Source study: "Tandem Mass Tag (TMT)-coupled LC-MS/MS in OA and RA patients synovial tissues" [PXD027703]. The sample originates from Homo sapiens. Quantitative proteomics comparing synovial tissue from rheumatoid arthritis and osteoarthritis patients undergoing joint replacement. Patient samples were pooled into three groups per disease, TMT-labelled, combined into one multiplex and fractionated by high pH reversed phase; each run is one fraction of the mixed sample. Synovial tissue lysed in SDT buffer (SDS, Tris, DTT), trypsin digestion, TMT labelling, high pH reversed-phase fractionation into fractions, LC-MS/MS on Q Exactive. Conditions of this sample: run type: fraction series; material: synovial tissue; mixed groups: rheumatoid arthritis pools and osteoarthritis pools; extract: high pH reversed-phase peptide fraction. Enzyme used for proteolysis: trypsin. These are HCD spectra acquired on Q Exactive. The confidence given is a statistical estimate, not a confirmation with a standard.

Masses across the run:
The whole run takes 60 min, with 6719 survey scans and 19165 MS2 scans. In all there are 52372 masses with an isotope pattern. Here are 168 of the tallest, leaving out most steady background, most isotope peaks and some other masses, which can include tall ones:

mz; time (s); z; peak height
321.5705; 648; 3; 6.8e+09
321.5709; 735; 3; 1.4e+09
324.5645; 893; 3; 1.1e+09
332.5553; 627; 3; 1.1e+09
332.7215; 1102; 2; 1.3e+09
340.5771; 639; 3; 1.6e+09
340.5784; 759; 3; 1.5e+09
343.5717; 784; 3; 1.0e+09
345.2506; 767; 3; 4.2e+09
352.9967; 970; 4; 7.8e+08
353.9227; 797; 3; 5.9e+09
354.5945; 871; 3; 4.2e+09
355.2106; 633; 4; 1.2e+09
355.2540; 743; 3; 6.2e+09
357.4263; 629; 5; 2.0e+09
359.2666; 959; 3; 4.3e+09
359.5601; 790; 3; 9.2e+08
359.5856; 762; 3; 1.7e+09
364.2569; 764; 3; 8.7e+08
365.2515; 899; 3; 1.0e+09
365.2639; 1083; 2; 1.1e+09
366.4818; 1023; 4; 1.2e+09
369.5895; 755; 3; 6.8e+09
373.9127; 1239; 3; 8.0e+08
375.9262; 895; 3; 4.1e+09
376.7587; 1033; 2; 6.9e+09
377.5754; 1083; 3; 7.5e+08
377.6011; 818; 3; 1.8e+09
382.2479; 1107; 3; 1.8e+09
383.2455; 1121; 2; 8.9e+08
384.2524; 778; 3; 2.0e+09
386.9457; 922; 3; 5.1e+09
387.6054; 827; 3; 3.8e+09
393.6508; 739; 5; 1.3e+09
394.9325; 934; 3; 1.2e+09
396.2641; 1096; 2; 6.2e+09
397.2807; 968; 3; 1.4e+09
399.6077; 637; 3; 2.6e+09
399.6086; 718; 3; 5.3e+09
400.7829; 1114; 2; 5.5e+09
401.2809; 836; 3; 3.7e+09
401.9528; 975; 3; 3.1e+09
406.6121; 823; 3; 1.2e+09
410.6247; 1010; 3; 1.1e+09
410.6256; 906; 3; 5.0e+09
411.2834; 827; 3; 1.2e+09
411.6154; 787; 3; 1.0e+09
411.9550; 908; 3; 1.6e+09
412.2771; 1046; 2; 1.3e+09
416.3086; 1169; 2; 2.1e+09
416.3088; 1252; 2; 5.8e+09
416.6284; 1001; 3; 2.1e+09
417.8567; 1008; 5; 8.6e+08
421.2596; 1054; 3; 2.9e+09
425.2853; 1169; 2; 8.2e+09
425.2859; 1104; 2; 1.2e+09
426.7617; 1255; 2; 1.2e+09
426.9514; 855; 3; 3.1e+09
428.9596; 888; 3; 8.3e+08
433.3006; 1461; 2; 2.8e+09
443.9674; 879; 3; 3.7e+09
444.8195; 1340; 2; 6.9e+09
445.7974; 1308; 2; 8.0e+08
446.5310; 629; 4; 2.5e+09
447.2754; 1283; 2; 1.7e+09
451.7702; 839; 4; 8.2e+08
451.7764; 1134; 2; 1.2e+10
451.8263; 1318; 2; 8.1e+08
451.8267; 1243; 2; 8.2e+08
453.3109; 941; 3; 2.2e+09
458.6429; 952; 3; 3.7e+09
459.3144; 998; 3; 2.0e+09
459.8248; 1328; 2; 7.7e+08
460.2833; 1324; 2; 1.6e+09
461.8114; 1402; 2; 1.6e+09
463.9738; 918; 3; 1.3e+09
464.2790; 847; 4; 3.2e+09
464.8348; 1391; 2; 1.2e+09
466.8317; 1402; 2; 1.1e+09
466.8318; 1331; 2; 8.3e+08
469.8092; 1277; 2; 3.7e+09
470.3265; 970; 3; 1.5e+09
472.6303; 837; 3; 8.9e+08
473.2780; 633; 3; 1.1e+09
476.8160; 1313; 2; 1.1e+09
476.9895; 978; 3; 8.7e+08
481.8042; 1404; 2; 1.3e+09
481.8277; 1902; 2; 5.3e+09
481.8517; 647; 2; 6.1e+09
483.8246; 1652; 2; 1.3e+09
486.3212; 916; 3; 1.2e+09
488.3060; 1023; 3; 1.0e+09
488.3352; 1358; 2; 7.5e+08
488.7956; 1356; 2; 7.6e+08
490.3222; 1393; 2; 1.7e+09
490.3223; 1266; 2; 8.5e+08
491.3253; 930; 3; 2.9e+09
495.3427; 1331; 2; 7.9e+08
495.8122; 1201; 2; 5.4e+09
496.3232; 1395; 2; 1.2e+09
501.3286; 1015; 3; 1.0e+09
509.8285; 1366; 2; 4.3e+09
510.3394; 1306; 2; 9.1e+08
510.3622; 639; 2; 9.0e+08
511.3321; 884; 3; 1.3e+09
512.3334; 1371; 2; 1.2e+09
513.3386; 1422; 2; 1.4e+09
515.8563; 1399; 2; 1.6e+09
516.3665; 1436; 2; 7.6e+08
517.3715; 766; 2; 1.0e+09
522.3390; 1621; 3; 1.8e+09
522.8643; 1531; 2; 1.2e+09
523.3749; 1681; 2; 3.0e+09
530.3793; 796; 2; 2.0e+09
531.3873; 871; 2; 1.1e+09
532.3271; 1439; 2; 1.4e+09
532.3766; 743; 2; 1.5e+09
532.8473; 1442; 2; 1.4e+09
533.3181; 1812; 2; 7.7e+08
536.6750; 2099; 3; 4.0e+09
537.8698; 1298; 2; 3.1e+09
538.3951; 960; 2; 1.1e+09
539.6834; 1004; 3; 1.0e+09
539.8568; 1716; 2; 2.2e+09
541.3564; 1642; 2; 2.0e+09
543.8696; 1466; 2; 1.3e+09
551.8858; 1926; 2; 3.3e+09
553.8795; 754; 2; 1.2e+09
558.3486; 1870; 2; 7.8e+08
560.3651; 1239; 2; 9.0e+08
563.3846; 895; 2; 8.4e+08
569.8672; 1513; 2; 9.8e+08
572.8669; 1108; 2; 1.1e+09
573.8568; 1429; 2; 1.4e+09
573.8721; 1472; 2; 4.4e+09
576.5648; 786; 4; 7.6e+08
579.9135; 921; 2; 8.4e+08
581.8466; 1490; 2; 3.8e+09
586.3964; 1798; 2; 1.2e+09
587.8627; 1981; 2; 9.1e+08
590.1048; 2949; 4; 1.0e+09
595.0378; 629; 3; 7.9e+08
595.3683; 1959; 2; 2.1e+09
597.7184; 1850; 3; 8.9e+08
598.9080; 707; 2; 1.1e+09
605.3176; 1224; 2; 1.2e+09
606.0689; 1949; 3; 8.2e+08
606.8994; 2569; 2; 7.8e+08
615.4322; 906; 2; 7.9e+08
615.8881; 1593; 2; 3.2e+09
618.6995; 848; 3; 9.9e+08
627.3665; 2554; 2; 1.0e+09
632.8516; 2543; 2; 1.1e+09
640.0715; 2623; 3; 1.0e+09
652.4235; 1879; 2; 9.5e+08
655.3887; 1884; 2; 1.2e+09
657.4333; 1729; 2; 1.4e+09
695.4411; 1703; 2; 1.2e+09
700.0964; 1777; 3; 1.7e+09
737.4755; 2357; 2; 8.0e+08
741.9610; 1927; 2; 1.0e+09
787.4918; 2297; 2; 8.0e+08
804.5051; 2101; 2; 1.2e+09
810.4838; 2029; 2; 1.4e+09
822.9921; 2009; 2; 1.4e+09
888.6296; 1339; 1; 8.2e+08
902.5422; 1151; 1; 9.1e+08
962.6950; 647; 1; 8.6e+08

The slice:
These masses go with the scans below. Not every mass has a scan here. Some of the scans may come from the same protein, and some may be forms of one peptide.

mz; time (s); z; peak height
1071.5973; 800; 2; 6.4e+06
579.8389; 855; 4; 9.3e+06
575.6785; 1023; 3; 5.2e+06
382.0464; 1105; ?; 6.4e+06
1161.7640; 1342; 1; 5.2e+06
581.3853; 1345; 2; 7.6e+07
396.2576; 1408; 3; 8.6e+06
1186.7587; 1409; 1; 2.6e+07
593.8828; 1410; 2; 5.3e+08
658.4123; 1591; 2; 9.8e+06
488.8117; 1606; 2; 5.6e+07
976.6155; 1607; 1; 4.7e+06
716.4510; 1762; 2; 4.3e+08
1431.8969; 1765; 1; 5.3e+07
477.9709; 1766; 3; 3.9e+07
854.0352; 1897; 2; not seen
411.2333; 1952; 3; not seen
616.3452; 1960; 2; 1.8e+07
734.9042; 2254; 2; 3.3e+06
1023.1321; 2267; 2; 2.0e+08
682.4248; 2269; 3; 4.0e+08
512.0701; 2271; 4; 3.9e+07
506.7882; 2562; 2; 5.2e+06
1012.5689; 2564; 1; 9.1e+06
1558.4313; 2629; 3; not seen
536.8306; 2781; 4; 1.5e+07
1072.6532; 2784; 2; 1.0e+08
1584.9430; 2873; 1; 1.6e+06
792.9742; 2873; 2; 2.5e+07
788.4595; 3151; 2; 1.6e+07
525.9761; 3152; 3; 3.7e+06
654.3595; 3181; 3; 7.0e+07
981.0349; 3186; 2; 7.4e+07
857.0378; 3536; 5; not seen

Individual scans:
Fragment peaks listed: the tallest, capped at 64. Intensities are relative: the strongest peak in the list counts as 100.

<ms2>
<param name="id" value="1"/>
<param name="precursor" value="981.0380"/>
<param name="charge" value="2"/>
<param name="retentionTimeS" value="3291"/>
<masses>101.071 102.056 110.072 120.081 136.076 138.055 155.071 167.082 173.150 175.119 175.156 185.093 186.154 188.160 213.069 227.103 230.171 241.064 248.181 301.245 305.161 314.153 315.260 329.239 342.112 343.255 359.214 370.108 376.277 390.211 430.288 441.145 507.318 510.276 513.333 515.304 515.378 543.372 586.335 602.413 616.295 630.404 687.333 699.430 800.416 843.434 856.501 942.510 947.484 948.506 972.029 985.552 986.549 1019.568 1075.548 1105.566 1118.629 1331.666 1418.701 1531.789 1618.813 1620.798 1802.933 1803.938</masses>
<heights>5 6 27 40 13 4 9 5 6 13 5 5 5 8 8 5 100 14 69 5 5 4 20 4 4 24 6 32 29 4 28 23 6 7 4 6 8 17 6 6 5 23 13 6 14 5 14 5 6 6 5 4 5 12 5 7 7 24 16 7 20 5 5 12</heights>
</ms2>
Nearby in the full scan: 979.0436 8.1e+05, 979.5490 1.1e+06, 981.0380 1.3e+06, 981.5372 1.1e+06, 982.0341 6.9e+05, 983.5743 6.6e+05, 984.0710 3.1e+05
Ranking: {"(+229.16)-ISLSPEYVFSVSTFR": "near certain, 99%"}
Source protein: Collagen alpha-3(VI) chain (COL6A3, P12111)
Fragment ions:
- 102.056: imm(E)
- 120.081: imm(F)
- 136.076: imm(Y)
- 175.119: y1
- 230.171: intact tag
- 305.161: y2-NH3
- 315.260: a1
- 343.255: b1
- 430.288: b2
- 515.378: a3
- 543.372: b3
- 602.413: a4
- 630.404: b4
- 843.434: y7
- 856.501: b6
- 942.510: y8
- 972.029: precursor-H2O^2
- 1019.568: b7
- 1105.566: y9
- 1118.629: b8
- 1331.666: y11
- 1418.701: y12
- 1531.789: y13
- 1618.813: y14

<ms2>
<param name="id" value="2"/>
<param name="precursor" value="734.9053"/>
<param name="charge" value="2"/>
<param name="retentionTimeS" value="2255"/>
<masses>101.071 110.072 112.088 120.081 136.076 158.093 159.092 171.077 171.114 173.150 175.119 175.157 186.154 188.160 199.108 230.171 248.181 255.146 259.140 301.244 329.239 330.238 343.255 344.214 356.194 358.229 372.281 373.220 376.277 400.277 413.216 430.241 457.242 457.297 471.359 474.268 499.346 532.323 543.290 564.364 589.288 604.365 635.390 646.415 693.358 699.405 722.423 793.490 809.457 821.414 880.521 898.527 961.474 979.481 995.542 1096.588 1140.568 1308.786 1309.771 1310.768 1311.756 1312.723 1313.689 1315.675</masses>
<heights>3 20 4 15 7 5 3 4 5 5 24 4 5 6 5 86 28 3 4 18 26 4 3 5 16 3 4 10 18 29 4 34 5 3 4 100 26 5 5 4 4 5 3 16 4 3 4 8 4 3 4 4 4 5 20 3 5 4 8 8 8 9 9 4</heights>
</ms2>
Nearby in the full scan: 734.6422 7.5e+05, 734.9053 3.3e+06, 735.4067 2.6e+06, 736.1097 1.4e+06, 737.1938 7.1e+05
Ranking: {"(+229.16)-VAVFFSN(+0.98)TPTR": "near certain, 99%"}
Source protein: Collagen alpha-3(VI) chain (COL6A3, P12111)
Fragment ions:
- 112.088: imm(R-NH3)
- 120.081: imm(F)
- 158.093: y1-NH3
- 171.114: internal AV
- 175.119: y1
- 199.108: internal TP
- 230.171: intact tag
- 259.140: y2-NH3
- 301.244: a1
- 329.239: b1
- 356.194: y3-NH3
- 372.281: a2
- 373.220: y3
- 400.277: b2
- 457.242: y4-NH3
- 474.268: y4
- 499.346: b3
- 646.415: b4
- 793.490: b5
- 880.521: b6
- 995.542: b7
- 1096.588: b8
- 1140.568: y10

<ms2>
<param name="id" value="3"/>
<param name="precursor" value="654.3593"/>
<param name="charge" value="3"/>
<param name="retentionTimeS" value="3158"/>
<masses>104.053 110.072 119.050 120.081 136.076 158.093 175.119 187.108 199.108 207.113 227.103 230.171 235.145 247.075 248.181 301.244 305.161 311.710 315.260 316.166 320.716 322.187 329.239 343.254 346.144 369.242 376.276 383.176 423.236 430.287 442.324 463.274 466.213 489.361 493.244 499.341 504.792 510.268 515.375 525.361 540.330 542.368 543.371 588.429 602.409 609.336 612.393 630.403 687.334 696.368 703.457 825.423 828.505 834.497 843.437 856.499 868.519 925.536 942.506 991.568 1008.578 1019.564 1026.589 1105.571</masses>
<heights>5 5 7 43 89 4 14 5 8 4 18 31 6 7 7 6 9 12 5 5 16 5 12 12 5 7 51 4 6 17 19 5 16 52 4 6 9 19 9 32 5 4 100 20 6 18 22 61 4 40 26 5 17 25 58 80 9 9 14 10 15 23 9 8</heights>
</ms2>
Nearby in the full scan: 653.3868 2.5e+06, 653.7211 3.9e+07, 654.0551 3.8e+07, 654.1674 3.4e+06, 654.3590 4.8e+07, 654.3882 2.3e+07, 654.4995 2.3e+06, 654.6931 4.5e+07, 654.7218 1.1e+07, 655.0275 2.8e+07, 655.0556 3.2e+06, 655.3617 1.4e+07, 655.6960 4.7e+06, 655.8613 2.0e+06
Same neutral mass as scan 1, at another charge, but 2 min earlier. Shared peaks include that scan's b3, b4, b6, b7, y1, y7, y8 and y9.
Ranking: {"(+229.16)-ISLSPEYVFSVSTFR": "near certain, 99%"}
Source protein: Collagen alpha-3(VI) chain (COL6A3, P12111)
Fragment ions:
- 120.081: imm(F)
- 136.076: imm(Y)
- 158.093: y1-NH3
- 175.119: y1
- 187.108: internal SV
- 199.108: internal PE-CO
- 227.103: internal PE
- 230.171: intact tag
- 305.161: y2-NH3
- 315.260: a1
- 322.187: y2
- 343.254: b1
- 423.236: y3
- 430.287: b2
- 493.244: y4-NH3
- 510.268: y4
- 515.375: a3
- 525.361: b3-H2O
- 543.371: b3
- 602.409: a4
- 609.336: y5
- 612.393: b4-H2O
- 630.403: b4
- 696.368: y6
- 825.423: y7-H2O
- 828.505: a6
- 843.437: y7
- 856.499: b6
- 942.506: y8
- 991.568: a7
- 1019.564: b7
- 1105.571: y9

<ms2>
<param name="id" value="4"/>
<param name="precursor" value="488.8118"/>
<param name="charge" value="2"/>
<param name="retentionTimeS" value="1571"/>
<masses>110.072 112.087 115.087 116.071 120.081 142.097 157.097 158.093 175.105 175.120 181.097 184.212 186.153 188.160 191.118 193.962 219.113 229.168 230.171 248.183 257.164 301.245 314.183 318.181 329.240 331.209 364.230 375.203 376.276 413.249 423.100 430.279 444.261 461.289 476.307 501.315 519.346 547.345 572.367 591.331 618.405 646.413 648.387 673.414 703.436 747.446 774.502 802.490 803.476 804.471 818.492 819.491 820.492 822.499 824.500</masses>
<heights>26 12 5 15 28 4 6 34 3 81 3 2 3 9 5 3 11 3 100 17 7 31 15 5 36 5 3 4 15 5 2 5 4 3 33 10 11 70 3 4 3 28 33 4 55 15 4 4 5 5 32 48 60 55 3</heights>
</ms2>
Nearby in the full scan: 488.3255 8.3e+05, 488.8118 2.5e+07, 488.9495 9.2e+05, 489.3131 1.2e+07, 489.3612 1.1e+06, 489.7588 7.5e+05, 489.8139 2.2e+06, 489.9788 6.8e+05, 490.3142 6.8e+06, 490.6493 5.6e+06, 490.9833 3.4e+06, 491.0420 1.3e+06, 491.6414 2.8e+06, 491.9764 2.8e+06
Ranking: {"(+229.16)-VFAVGVR": "near certain, 99%"}
Source protein: Collagen alpha-3(VI) chain (COL6A3, P12111) (or a close relative)
Fragment ions:
- 112.087: imm(R-NH3)
- 120.081: imm(F)
- 157.097: internal VG
- 158.093: y1-NH3
- 175.120: y1
- 191.118: internal FA-CO
- 219.113: internal FA
- 230.171: intact tag
- 257.164: y2-NH3
- 301.245: a1
- 314.183: y3-NH3
- 318.181: internal FAV
- 329.240: b1
- 331.209: y3
- 375.203: internal FAVG
- 413.249: y4-NH3
- 430.279: y4
- 476.307: b2
- 501.315: y5
- 519.346: a3
- 547.345: b3
- 646.413: b4
- 648.387: y6
- 703.436: b5

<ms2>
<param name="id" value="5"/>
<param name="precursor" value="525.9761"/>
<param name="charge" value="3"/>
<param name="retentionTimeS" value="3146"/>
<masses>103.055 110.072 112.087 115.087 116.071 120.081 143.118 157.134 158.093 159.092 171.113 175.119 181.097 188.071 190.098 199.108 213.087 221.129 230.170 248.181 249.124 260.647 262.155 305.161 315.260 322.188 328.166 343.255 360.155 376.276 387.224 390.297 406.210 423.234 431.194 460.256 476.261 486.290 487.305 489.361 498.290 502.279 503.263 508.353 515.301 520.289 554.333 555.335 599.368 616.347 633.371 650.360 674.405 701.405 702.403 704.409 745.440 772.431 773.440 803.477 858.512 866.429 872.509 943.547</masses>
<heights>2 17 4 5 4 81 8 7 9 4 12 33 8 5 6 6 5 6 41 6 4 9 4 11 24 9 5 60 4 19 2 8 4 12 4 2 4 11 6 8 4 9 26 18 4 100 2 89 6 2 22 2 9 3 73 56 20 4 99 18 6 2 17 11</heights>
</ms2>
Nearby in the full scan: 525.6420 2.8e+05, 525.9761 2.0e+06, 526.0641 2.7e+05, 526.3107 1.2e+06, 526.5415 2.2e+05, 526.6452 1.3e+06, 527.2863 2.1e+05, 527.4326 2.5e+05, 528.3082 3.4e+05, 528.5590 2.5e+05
Ranking: {"(+229.16)-IPDFAVAIPTFR": "near certain, 99%"}
Source protein: Collagen alpha-3(VI) chain (COL6A3, P12111)
Fragment ions:
- 112.087: imm(R-NH3)
- 120.081: imm(F)
- 143.118: internal AV-CO
- 158.093: y1-NH3
- 171.113: internal AV
- 175.119: y1
- 181.097: internal PT-H2O
- 199.108: internal PT
- 213.087: internal PD
- 221.129: internal TF-CO
- 230.170: intact tag
- 249.124: internal TF
- 260.647: y4^2
- 305.161: y2-NH3
- 315.260: a1
- 322.188: y2
- 343.255: b1
- 360.155: internal PDF
- 406.210: y3-NH3
- 423.234: y3
- 431.194: internal PDFA
- 502.279: y4-H2O
- 503.263: y4-NH3
- 520.289: y4
- 555.335: b3
- 616.347: y5-NH3
- 633.371: y5
- 674.405: a4
- 702.403: b4
- 704.409: y6
- 745.440: a5
- 773.440: b5
- 803.477: y7
- 872.509: b6
- 943.547: b7

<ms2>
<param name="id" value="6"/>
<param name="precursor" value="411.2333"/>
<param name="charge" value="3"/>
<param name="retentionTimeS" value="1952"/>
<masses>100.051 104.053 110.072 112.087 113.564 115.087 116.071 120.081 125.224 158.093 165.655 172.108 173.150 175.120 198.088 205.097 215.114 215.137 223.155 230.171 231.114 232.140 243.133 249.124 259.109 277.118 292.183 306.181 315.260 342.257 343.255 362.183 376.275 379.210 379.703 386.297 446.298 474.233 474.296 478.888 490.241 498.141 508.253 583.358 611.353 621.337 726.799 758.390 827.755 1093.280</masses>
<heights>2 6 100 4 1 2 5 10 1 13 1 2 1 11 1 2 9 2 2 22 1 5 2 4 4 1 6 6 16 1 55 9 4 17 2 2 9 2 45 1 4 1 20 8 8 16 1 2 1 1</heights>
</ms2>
Ranking: {"(+229.16)-LMHLEFGR": "near certain, 99%"}
Source protein: Collagen alpha-3(VI) chain (COL6A3, P12111)
Fragment ions:
- 104.053: imm(M)
- 110.072: imm(H)
- 112.087: imm(R-NH3)
- 120.081: imm(F)
- 158.093: y1-NH3
- 175.120: y1
- 205.097: internal FG
- 215.114: y2-NH3
- 230.171: intact tag
- 232.140: y2
- 243.133: internal LE
- 249.124: internal EF-CO
- 259.109: internal EF-H2O
- 277.118: internal EF
- 306.181: b3^2
- 315.260: a1
- 343.255: b1
- 362.183: y3-NH3
- 379.210: y3
- 379.703: y6^2
- 446.298: a2
- 474.296: b2
- 490.241: y4-H2O
- 508.253: y4
- 583.358: a3
- 611.353: b3
- 621.337: y5
- 758.390: y6

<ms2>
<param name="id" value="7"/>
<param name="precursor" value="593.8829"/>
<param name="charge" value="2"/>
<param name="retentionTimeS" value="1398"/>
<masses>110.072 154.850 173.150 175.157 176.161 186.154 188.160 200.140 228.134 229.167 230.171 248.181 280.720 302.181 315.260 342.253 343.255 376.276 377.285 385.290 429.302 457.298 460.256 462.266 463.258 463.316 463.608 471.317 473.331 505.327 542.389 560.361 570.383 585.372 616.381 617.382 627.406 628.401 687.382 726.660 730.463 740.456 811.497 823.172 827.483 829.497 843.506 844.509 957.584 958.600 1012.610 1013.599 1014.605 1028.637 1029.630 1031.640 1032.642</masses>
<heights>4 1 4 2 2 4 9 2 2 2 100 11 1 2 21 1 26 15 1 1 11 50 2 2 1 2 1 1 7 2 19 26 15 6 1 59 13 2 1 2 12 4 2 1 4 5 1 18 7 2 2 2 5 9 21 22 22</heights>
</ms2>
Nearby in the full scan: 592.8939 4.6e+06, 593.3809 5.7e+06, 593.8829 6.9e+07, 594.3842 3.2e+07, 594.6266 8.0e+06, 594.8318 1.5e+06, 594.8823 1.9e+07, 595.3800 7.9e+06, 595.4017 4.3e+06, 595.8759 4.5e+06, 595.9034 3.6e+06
Ranking: {"(+229.16)-LNIGPSK(+229.16)": "near certain, 99%"}
Source protein: Collagen alpha-3(VI) chain (COL6A3, P12111)
Fragment ions:
- 200.140: internal NI-CO
- 228.134: internal NI
- 230.171: intact tag
- 315.260: a1
- 343.255: b1
- 376.276: y1
- 429.302: a2
- 457.298: b2
- 542.389: a3
- 560.361: y3
- 570.383: b3
- 585.372: precursor-NH3^2
- 617.382: y4
- 627.406: b4
- 730.463: y5
- 811.497: b6
- 827.483: y6-NH3
- 844.509: y6

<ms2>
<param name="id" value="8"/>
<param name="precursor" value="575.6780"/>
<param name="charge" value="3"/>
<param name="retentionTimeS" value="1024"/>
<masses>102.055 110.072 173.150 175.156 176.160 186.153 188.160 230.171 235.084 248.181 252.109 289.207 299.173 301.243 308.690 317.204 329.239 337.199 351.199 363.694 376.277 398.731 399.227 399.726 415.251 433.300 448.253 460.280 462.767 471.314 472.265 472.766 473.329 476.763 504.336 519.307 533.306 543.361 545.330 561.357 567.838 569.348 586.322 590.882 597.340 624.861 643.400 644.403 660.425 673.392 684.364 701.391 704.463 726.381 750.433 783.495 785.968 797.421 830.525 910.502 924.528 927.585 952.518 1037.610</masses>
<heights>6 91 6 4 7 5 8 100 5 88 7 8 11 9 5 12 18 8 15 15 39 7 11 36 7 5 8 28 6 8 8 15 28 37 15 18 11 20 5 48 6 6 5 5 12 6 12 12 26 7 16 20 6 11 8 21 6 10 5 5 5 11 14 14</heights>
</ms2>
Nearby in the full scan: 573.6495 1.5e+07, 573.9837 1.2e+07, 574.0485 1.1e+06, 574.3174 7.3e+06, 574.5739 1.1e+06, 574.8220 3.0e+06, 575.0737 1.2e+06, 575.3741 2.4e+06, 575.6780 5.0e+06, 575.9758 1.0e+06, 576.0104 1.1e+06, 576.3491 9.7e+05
Ranking: {"(+229.16)-RGNSGPPGIVGQK(+229.16)": "near certain, 99%"}
Source protein: Collagen alpha-3(VI) chain (COL6A3, P12111)
Fragment ions:
- 230.171: intact tag
- 351.199: b5^2
- 376.277: y1
- 399.726: b6^2
- 448.253: b7^2
- 476.763: b8^2
- 504.336: y2
- 533.306: b9^2
- 561.357: y3
- 643.400: y4-NH3
- 660.425: y4
- 673.392: a5
- 684.364: b5-NH3
- 701.391: b5
- 830.525: y6
- 924.528: a8
- 927.585: y7
- 952.518: b8

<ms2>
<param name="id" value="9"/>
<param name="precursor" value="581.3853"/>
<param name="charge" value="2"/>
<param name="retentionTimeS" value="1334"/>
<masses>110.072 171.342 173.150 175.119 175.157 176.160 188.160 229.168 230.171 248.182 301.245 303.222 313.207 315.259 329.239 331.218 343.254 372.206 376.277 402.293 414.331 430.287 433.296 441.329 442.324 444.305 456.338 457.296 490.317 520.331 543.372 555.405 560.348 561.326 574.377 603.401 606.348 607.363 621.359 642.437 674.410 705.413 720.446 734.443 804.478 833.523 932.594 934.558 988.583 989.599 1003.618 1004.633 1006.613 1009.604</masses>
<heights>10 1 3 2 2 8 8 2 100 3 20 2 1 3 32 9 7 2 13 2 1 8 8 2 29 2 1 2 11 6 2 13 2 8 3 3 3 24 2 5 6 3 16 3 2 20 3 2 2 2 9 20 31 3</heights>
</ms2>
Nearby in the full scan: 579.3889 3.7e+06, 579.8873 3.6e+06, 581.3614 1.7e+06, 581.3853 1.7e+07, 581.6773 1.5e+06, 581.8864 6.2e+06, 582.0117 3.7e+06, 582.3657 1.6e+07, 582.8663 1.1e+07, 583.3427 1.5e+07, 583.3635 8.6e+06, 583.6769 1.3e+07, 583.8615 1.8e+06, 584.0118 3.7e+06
Ranking: {"(+229.16)-VLISSGK(+229.16)": "near certain, 99%"}
Source protein: Collagen alpha-3(VI) chain (COL6A3, P12111)
Fragment ions:
- 230.171: intact tag
- 301.245: a1
- 329.239: b1
- 376.277: y1
- 414.331: a2
- 433.296: y2
- 442.324: b2
- 520.331: y3
- 555.405: b3
- 607.363: y4
- 642.437: b4
- 720.446: y5
- 833.523: y6

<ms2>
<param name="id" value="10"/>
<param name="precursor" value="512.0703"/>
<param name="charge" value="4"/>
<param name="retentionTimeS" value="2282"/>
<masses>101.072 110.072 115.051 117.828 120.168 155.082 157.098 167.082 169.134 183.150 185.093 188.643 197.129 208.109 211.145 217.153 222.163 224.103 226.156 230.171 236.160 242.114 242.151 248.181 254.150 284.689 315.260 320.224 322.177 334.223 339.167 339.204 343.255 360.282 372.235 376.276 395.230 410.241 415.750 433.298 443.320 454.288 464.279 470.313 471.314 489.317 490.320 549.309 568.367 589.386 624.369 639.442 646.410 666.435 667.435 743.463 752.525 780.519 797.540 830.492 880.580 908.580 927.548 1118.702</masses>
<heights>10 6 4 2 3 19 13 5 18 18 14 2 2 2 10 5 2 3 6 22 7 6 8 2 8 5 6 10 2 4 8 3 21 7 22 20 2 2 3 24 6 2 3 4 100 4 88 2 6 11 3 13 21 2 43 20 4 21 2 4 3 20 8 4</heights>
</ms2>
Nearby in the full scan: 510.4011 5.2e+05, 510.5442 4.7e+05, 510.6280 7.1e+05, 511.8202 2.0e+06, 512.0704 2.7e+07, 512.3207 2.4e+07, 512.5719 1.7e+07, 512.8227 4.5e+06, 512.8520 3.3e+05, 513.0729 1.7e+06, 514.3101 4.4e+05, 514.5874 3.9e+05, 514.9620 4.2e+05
Ranking: {"(+229.16)-LQPVLQPLPSPGVGGK(+229.16)": "near certain, 99%"}
Source protein: Collagen alpha-3(VI) chain (COL6A3, P12111)
Fragment ions:
- 101.072: imm(Q)
- 115.051: internal GG
- 155.082: internal PG
- 157.098: internal GV
- 167.082: internal PS-H2O
- 169.134: internal PV-CO
- 183.150: internal PL-CO
- 185.093: internal PS
- 188.643: y1^2
- 197.129: internal PV
- 211.145: internal PL
- 217.153: y2^2
- 224.103: internal SPG-H2O
- 230.171: intact tag
- 242.114: internal SPG
- 242.151: internal LQ
- 254.150: internal PGV
- 315.260: a1
- 339.167: internal PSPG
- 339.204: internal LQP
- 343.255: b1
- 372.235: y6^2
- 376.276: y1
- 395.230: internal PLPS
- 415.750: y7^2
- 433.298: y2
- 443.320: a2
- 454.288: b2-NH3
- 464.279: y8^2
- 471.314: b2
- 490.320: y3
- 568.367: b3
- 589.386: y4
- 624.369: y11-H2O^2
- 639.442: a4
- 646.410: y5
- 667.435: b4
- 743.463: y6
- 752.525: a5
- 780.519: b5
- 830.492: y7
- 880.580: a6
- 908.580: b6
- 927.548: y8

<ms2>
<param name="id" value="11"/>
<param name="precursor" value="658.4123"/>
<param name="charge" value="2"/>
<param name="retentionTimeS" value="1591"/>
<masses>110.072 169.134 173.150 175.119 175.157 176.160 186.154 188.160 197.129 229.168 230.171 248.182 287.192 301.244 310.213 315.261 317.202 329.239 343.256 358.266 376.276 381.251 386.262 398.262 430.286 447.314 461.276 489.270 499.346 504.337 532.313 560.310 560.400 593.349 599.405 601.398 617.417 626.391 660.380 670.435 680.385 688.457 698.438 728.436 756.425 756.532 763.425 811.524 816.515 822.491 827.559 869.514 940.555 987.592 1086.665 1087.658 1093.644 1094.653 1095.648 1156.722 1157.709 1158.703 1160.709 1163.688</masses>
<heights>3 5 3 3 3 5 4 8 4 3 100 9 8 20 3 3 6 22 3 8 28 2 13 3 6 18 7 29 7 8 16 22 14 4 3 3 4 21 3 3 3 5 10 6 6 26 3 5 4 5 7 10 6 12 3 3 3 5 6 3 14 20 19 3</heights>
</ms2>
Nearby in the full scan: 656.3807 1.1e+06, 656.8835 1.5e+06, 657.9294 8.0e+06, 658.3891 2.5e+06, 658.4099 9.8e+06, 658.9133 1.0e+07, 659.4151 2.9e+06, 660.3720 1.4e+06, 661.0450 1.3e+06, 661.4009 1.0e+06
Ranking: {"(+229.16)-VC(+57.02)APVLAK(+229.16)": "near certain, 99%"}
Source protein: Collagen alpha-3(VI) chain (COL6A3, P12111)
Fragment ions:
- 230.171: intact tag
- 301.244: a1
- 310.213: internal PVL
- 329.239: b1
- 358.266: y1-H2O
- 376.276: y1
- 381.251: internal APVL
- 430.286: y2-NH3
- 447.314: y2
- 461.276: a2
- 489.270: b2
- 532.313: a3
- 560.310: b3
- 560.400: y3
- 728.436: a5
- 756.425: b5
- 827.559: y6
- 869.514: b6
- 940.555: b7
- 987.592: y7

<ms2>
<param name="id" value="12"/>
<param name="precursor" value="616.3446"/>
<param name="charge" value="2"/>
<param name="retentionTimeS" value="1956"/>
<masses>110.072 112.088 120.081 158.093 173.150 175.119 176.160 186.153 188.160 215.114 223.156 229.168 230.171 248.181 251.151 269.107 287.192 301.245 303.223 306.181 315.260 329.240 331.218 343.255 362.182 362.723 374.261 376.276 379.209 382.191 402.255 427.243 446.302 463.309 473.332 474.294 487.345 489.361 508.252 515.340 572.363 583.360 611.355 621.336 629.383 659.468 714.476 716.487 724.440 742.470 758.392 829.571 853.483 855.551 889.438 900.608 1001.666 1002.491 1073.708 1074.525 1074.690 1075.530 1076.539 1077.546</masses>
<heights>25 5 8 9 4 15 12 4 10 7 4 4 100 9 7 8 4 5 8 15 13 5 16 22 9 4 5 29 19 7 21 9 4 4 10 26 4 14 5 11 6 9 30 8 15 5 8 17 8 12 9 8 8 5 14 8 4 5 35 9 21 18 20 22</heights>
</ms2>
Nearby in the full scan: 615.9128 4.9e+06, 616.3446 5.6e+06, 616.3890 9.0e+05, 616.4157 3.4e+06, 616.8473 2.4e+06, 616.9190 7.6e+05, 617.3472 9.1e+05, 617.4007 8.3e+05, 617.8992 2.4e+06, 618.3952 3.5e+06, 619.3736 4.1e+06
Same neutral mass as scan 6, in a different charge state and at about the same time. Recurring here: that scan's b1, b2, b3, y1, y3, y4, y5 and y6.
Ranking: {"(+229.16)-LMHLEFGR": "near certain, 99%"}
Source protein: Collagen alpha-3(VI) chain (COL6A3, P12111)
Fragment ions:
- 110.072: imm(H)
- 112.088: imm(R-NH3)
- 120.081: imm(F)
- 158.093: y1-NH3
- 175.119: y1
- 215.114: y2-NH3
- 230.171: intact tag
- 315.260: a1
- 343.255: b1
- 362.182: y3-NH3
- 362.723: b4^2
- 379.209: y3
- 382.191: internal MHL
- 427.243: b5^2
- 446.302: a2
- 474.294: b2
- 508.252: y4
- 583.360: a3
- 611.355: b3
- 621.336: y5
- 724.440: b4
- 758.392: y6
- 853.483: b5
- 889.438: y7

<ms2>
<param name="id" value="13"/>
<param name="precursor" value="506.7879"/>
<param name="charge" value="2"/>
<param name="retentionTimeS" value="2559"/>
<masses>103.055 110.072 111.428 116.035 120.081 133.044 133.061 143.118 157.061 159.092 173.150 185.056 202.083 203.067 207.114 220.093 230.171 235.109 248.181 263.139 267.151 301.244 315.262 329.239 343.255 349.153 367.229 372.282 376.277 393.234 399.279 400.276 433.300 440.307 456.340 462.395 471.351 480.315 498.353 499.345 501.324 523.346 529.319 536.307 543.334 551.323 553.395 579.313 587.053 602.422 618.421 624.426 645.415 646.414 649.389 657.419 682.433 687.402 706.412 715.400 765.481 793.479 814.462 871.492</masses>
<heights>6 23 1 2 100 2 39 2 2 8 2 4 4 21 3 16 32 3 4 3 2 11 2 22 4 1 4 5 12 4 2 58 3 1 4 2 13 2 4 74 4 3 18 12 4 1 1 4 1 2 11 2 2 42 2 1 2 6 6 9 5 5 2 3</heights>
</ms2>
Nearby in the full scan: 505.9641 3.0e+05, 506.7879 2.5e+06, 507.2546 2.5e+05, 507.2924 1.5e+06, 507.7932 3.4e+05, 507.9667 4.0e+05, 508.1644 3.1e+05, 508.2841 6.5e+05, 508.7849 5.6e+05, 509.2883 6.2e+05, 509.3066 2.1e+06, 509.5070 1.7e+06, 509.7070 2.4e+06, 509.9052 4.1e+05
Against scan 2, this peptide measures about 456.23 Da lighter. Shared peaks include that scan's b1, b2, b3, b4 and b5.
Ranking: {"(+229.16)-VAVFFSN": "near certain, 98%"}
Source protein: Collagen alpha-3(VI) chain (COL6A3, P12111) (or a close relative)
Fragment ions:
- 116.035: y1-NH3
- 120.081: imm(F)
- 133.061: y1
- 202.083: y2-H2O
- 203.067: y2-NH3
- 207.114: internal FS-CO
- 220.093: y2
- 230.171: intact tag
- 235.109: internal FS
- 301.244: a1
- 329.239: b1
- 349.153: y3-H2O
- 372.282: a2
- 400.276: b2
- 471.351: a3
- 499.345: b3
- 618.421: a4
- 646.414: b4
- 793.479: b5

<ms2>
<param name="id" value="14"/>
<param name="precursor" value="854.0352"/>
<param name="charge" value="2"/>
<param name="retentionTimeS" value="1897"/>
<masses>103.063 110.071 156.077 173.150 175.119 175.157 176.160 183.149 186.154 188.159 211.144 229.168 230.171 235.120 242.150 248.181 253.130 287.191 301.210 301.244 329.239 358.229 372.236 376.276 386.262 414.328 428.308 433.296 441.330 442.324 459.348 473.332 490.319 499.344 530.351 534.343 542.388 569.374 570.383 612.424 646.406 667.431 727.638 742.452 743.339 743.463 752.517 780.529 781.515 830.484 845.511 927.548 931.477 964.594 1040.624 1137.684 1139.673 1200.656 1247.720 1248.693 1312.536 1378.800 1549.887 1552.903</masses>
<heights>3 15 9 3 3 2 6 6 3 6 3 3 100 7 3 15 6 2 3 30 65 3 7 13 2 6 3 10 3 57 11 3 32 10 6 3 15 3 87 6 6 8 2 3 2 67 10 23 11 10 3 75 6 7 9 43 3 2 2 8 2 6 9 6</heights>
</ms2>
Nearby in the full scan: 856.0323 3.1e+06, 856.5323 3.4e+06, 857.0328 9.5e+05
Against scan 10, the neutral mass is about 338.20 Da lighter. Shared peaks include scan 10's y1, y2, y3, y5, y6, y6^2, y7 and y8. Moved by the same mass: scan 10's b4 to 329.239 (b1 here), b5 to 442.324 (b2 here), b6 to 570.383 (b3 here).
Ranking: {"(+229.16)-VLQPLPSPGVGGK(+229.16)": "near certain, 99%"}
Source protein: Collagen alpha-3(VI) chain (COL6A3, P12111)
Fragment ions:
- 183.149: internal PL-CO
- 211.144: internal PL
- 230.171: intact tag
- 242.150: internal LQ
- 301.244: a1
- 329.239: b1
- 372.236: y6^2
- 376.276: y1
- 414.328: a2
- 433.296: y2
- 442.324: b2
- 490.319: y3
- 542.388: a3
- 570.383: b3
- 646.406: y5
- 667.431: b4
- 743.463: y6
- 780.529: b5
- 830.484: y7
- 845.511: precursor-NH3^2
- 927.548: y8
- 964.594: b7
- 1040.624: y9
- 1137.684: y10
- 1247.720: y11-H2O
- 1248.693: y11-NH3
- 1378.800: y12

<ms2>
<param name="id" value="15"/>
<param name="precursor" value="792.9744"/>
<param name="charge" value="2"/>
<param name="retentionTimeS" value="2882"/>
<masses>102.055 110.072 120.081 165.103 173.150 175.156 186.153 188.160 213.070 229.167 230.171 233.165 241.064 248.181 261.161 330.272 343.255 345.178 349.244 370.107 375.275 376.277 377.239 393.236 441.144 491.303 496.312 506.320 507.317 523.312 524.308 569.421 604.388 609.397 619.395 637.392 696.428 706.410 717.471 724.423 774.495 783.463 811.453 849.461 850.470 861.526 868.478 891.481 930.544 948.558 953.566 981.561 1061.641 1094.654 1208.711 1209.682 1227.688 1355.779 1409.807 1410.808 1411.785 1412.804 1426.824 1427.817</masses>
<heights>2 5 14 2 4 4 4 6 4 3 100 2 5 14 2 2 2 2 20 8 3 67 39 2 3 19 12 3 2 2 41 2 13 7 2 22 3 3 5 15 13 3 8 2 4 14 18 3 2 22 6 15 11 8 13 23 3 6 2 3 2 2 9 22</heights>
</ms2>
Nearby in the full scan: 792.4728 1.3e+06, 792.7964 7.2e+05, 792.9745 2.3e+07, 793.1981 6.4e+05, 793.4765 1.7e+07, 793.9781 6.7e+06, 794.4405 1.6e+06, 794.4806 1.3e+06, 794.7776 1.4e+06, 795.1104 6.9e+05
Ranking: {"(+229.16)-FFLSSGLIDK(+229.16)": "near certain, 99%"}
Source protein: Transmembrane protein 43 (TMEM43, Q9BTV4)
Fragment ions:
- 120.081: imm(F)
- 230.171: intact tag
- 233.165: internal FL-CO
- 261.161: internal FL
- 345.178: internal LSSG
- 349.244: a1
- 376.277: y1
- 377.239: b1
- 491.303: y2
- 496.312: a2
- 524.308: b2
- 604.388: y3
- 609.397: a3
- 637.392: b3
- 696.428: a4
- 706.410: b4-H2O
- 717.471: y4
- 724.423: b4
- 774.495: y5
- 783.463: a5
- 811.453: b5
- 850.470: b6-H2O
- 861.526: y6
- 868.478: b6
- 930.544: y7-H2O
- 948.558: y7
- 953.566: a7
- 981.561: b7
- 1061.641: y8
- 1094.654: b8
- 1208.711: y9
- 1209.682: b9

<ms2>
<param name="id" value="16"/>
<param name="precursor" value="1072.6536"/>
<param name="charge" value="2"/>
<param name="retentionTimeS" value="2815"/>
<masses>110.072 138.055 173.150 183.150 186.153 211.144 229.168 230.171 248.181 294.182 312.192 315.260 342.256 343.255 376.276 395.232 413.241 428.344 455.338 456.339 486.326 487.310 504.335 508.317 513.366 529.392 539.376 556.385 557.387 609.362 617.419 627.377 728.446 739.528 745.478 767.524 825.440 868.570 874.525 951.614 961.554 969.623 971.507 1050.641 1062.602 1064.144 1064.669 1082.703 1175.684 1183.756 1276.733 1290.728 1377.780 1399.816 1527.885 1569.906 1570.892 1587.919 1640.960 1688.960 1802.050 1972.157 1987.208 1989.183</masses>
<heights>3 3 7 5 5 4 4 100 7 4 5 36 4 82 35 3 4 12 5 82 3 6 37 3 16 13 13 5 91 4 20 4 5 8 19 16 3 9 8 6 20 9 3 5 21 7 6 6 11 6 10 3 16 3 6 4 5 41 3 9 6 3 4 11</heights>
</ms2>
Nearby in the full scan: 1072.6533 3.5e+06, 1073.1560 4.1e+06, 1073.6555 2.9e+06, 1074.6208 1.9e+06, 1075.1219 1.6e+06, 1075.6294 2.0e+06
Ranking: {"(+229.16)-LLTPITTLTSEQIQK(+229.16)": "near certain, 99%"}
Source protein: Collagen alpha-3(VI) chain (COL6A3, P12111)
Fragment ions:
- 183.150: internal PI-CO
- 211.144: internal PI
- 230.171: intact tag
- 294.182: internal LTP-H2O
- 312.192: internal LTP
- 315.260: a1
- 343.255: b1
- 376.276: y1
- 413.241: internal TPIT
- 428.344: a2
- 456.339: b2
- 486.326: y2-H2O
- 487.310: y2-NH3
- 504.335: y2
- 529.392: a3
- 539.376: b3-H2O
- 557.387: b3
- 617.419: y3
- 728.446: y4-NH3
- 739.528: a5
- 745.478: y4
- 767.524: b5
- 868.570: b6
- 874.525: y5
- 951.614: b7-H2O
- 961.554: y6
- 969.623: b7
- 1062.602: y7
- 1064.144: precursor-NH3^2
- 1082.703: b8
- 1175.684: y8
- 1183.756: b9
- 1276.733: y9
- 1377.780: y10
- 1399.816: b11
- 1527.885: b12
- 1569.906: y12-H2O
- 1570.892: y12-NH3
- 1587.919: y12
- 1640.960: b13
- 1688.960: y13
- 1802.050: y14

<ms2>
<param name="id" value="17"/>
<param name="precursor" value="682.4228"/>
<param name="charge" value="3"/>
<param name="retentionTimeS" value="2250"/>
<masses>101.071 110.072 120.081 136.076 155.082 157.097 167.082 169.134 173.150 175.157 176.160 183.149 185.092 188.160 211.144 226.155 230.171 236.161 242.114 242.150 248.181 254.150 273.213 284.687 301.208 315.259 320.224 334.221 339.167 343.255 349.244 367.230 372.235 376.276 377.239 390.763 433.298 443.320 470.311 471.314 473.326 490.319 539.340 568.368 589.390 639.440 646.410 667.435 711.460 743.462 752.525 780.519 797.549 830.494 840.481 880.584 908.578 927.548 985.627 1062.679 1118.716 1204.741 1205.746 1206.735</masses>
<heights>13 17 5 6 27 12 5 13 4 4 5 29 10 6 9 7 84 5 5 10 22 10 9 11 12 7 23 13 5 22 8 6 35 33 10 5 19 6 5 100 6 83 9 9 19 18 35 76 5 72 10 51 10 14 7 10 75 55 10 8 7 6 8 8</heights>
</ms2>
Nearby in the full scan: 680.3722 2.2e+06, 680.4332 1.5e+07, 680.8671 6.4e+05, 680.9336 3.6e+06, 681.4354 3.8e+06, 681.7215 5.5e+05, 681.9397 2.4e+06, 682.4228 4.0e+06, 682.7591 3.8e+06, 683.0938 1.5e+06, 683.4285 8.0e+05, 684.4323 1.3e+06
Same neutral mass as scan 10, in a different charge state. The peaks in common include scan 10's y2, y3, y4, y5, y6, y6^2, y7 and y8.
Ranking: {"(+229.16)-LQPVLQPLPSPGVGGK(+229.16)": "near certain, 99%"}
Source protein: Collagen alpha-3(VI) chain (COL6A3, P12111)
Fragment ions:
- 101.071: imm(Q)
- 155.082: internal PG
- 157.097: internal GV
- 167.082: internal PS-H2O
- 183.149: internal PL-CO
- 185.092: internal PS
- 211.144: internal PL
- 230.171: intact tag
- 242.114: internal SPG
- 242.150: internal LQ
- 254.150: internal PGV
- 315.259: a1
- 339.167: internal PSPG
- 343.255: b1
- 372.235: y6^2
- 376.276: y1
- 433.298: y2
- 443.320: a2
- 471.314: b2
- 490.319: y3
- 568.368: b3
- 589.390: y4
- 639.440: a4
- 646.410: y5
- 667.435: b4
- 743.462: y6
- 752.525: a5
- 780.519: b5
- 830.494: y7
- 880.584: a6
- 908.578: b6
- 927.548: y8
- 1118.716: b8

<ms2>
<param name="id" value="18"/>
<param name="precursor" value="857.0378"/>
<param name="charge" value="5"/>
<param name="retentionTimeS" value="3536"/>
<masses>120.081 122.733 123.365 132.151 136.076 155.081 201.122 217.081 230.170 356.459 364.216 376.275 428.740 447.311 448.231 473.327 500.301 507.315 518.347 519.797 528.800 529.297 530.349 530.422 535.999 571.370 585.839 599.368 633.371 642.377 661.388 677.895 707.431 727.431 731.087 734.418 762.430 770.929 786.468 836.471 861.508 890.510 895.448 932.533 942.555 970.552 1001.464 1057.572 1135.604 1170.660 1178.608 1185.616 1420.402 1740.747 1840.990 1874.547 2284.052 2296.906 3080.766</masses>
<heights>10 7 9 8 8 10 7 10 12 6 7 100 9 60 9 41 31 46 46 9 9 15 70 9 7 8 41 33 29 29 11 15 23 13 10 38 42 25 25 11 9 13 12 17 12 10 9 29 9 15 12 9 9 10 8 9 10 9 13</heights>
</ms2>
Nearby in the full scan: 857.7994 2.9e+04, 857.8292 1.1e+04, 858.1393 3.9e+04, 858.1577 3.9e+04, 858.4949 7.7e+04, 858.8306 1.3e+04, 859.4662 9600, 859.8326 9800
Ranking: {"(+229.16)-VGNVQELSELSEQVLETLHDAMHETLC(+57.02)PGVTDAAK(+229.16) picked at isotope +2": "toss-up, 50%", "(+229.16)-VGNVQELSELSEQ(+0.98)VLETLHDAMHETLC(+57.02)PGVTDAAK(+229.16) picked at isotope +1": "long shot, 35%"}
The 1 Da shift has two readings: isotope or deamidation.
Source protein: Collagen alpha-3(VI) chain (COL6A3, P12111)
Fragment ions, assuming the first:
- 230.170: intact tag
- 376.275: y1
- 447.311: y2
- 500.301: b3
- 518.347: y3
- 571.370: a4
- 599.368: b4
- 633.371: y4
- 727.431: b5
- 734.418: y5
- 890.510: y7
- 1185.616: b9

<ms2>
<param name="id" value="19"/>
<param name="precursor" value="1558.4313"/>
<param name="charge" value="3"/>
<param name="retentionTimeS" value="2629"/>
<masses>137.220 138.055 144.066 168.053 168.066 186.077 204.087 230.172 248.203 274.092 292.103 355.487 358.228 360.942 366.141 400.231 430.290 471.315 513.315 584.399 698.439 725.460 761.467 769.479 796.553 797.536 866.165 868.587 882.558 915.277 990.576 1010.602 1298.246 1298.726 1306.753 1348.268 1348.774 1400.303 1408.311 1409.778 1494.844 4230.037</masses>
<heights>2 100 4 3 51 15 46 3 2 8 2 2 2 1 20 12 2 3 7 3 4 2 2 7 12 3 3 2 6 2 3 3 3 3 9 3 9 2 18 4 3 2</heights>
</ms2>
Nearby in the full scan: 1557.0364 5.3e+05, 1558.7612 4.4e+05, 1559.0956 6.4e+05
Ranking: {"(+229.16)-QLINALQINNTAVGHALVLPAGR plus an N-glycan near 2061 Da; its composition is open": "very likely, 90%"}
Source protein: Collagen alpha-3(VI) chain (COL6A3, P12111)
Fragment ions:
- 138.055: HexNAc fragment oxonium
- 144.066: HexNAc fragment oxonium
- 168.066: HexNAc-2H2O oxonium
- 186.077: HexNAc-H2O oxonium
- 204.087: HexNAc oxonium
- 230.172: intact tag
- 358.228: b1
- 366.141: HexHexNAc oxonium
- 400.231: y4
- 471.315: b2
- 513.315: y5
- 584.399: b3
- 698.439: b4
- 725.460: y7
- 769.479: b5
- 882.558: b6
- 990.576: y10
- 1010.602: b7
- 1306.753: Y0^2
- 1408.311: Y1^2

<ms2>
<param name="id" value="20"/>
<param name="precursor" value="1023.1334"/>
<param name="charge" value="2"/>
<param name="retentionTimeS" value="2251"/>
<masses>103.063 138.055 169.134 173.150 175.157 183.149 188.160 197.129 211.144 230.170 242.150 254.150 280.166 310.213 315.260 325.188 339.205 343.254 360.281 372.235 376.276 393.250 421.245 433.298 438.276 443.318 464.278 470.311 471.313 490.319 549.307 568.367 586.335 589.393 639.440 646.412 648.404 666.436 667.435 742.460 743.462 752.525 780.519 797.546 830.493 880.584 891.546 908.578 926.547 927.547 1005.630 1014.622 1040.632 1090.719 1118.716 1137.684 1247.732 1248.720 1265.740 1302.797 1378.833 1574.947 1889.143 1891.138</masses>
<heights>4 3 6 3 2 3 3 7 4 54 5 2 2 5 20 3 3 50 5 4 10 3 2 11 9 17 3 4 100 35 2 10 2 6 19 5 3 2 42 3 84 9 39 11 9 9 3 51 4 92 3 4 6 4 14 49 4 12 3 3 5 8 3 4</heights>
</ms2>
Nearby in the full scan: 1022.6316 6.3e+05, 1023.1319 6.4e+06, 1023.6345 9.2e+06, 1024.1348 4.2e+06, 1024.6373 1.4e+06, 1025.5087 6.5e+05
The same neutral mass as scan 10, in a different charge state. The peaks in common include scan 10's y2, y3, y4, y5, y6, y7, y8 and y8^2.
Ranking: {"(+229.16)-LQPVLQPLPSPGVGGK(+229.16)": "near certain, 99%"}
Source protein: Collagen alpha-3(VI) chain (COL6A3, P12111)
Fragment ions:
- 169.134: internal PV-CO
- 183.149: internal PL-CO
- 197.129: internal PV
- 211.144: internal PL
- 230.170: intact tag
- 242.150: internal LQ
- 254.150: internal PGV
- 310.213: internal PVL
- 315.260: a1
- 325.188: internal QPV
- 339.205: internal LQP
- 343.254: b1
- 376.276: y1
- 433.298: y2
- 443.318: a2
- 464.278: y8^2
- 471.313: b2
- 490.319: y3
- 549.307: internal PLPSPG
- 568.367: b3
- 589.393: y4
- 639.440: a4
- 646.412: y5
- 648.404: internal PVLQPL
- 667.435: b4
- 743.462: y6
- 752.525: a5
- 780.519: b5
- 830.493: y7
- 880.584: a6
- 891.546: b6-NH3
- 908.578: b6
- 927.547: y8
- 1005.630: b7
- 1014.622: precursor-NH3^2
- 1040.632: y9
- 1090.719: a8
- 1118.716: b8
- 1137.684: y10
- 1247.732: y11-H2O
- 1248.720: y11-NH3
- 1265.740: y11
- 1302.797: b10
- 1378.833: y12
- 1574.947: y14

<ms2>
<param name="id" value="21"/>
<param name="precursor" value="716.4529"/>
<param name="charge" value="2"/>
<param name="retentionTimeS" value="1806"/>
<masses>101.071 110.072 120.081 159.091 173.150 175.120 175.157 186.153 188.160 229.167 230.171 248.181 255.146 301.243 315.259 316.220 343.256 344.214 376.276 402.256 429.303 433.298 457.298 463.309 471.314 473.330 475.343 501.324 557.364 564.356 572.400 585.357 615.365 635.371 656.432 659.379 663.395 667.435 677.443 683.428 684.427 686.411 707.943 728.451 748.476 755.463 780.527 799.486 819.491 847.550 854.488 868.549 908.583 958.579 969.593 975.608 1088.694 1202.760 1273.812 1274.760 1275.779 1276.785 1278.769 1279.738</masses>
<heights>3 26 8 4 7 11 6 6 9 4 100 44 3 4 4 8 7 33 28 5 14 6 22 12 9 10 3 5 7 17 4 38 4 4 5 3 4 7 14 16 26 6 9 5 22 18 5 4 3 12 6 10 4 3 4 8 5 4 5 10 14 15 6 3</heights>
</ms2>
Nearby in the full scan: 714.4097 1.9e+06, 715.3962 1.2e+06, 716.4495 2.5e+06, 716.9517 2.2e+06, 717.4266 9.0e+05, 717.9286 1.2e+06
Ranking: {"(+229.16)-NLQVALTSK(+229.16)": "near certain, 99%"}
Source protein: Collagen alpha-3(VI) chain (COL6A3, P12111)
Fragment ions:
- 101.071: imm(Q)
- 230.171: intact tag
- 316.220: a1
- 344.214: b1
- 376.276: y1
- 429.303: a2
- 457.298: b2
- 463.309: y2
- 557.364: a3
- 564.356: y3
- 585.357: b3
- 656.432: a4
- 677.443: y4
- 684.427: b4
- 707.943: precursor-NH3^2
- 748.476: y5
- 755.463: b5
- 847.550: y6
- 868.549: b6
- 958.579: y7-NH3
- 969.593: b7
- 975.608: y7
- 1088.694: y8

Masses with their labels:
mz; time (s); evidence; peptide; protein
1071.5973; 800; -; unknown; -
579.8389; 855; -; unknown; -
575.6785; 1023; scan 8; (+229.16)-RGNSGPPGIVGQK(+229.16); COL6A3
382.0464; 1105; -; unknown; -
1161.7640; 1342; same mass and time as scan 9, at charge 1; (+229.16)-VLISSGK(+229.16); COL6A3
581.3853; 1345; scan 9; (+229.16)-VLISSGK(+229.16); COL6A3
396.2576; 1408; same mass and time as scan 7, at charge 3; (+229.16)-LNIGPSK(+229.16); COL6A3
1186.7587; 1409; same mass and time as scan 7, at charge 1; (+229.16)-LNIGPSK(+229.16); COL6A3
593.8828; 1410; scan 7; (+229.16)-LNIGPSK(+229.16); COL6A3
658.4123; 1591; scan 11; (+229.16)-VC(+57.02)APVLAK(+229.16); COL6A3
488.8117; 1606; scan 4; (+229.16)-VFAVGVR; COL6A3 (or a close relative)
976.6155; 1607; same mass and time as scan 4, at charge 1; (+229.16)-VFAVGVR; COL6A3 (or a close relative)
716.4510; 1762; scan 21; (+229.16)-NLQVALTSK(+229.16); COL6A3
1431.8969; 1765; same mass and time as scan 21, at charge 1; (+229.16)-NLQVALTSK(+229.16); COL6A3
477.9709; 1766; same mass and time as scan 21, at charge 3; (+229.16)-NLQVALTSK(+229.16); COL6A3
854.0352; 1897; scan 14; (+229.16)-VLQPLPSPGVGGK(+229.16); COL6A3
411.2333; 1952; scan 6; (+229.16)-LMHLEFGR; COL6A3
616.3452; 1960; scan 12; (+229.16)-LMHLEFGR; COL6A3
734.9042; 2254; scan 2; (+229.16)-VAVFFSN(+0.98)TPTR; COL6A3
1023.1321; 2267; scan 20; (+229.16)-LQPVLQPLPSPGVGGK(+229.16); COL6A3
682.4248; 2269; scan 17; (+229.16)-LQPVLQPLPSPGVGGK(+229.16); COL6A3
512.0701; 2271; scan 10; (+229.16)-LQPVLQPLPSPGVGGK(+229.16); COL6A3
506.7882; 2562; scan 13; (+229.16)-VAVFFSN; COL6A3 (or a close relative)
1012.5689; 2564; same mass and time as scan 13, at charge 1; (+229.16)-VAVFFSN; COL6A3 (or a close relative)
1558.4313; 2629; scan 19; (+229.16)-QLINALQINNTAVGHALVLPAGR carrying about 2061 Da of N-glycan of unsettled composition; COL6A3
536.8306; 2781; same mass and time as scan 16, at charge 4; (+229.16)-LLTPITTLTSEQIQK(+229.16); COL6A3
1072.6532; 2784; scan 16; (+229.16)-LLTPITTLTSEQIQK(+229.16); COL6A3
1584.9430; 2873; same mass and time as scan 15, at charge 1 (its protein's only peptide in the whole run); (+229.16)-FFLSSGLIDK(+229.16); TMEM43 (rests on one peptide)
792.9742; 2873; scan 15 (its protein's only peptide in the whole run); (+229.16)-FFLSSGLIDK(+229.16); TMEM43 (rests on one peptide)
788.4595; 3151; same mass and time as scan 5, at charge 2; (+229.16)-IPDFAVAIPTFR; COL6A3
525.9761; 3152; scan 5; (+229.16)-IPDFAVAIPTFR; COL6A3
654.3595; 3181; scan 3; (+229.16)-ISLSPEYVFSVSTFR; COL6A3
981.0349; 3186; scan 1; (+229.16)-ISLSPEYVFSVSTFR; COL6A3
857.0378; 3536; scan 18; (+229.16)-VGNVQELSELSEQVLETLHDAMHETLC(+57.02)PGVTDAAK(+229.16) picked at isotope +2 (uncertain); COL6A3

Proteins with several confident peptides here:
- Scans 1, 2, 3, 4, 5, 6, 7, 8, 9, 10, 11, 12, 13, 14, 16, 17, 18, 19, 20 and 21: 16 peptides of Collagen alpha-3(VI) chain (COL6A3, P12111). These scans cover residues 1181-1192, 1216-1231, 1341-1347, 1381-1395, 1404-1418, 1466-1472, 1773-1779, 1799-1833, 1991-1998, 2343-2355, 2475-2483, 2511-2521, 2550-2572 and 3161-3168 of its 3177 residues. 2 of the peptides could also come from a close relative.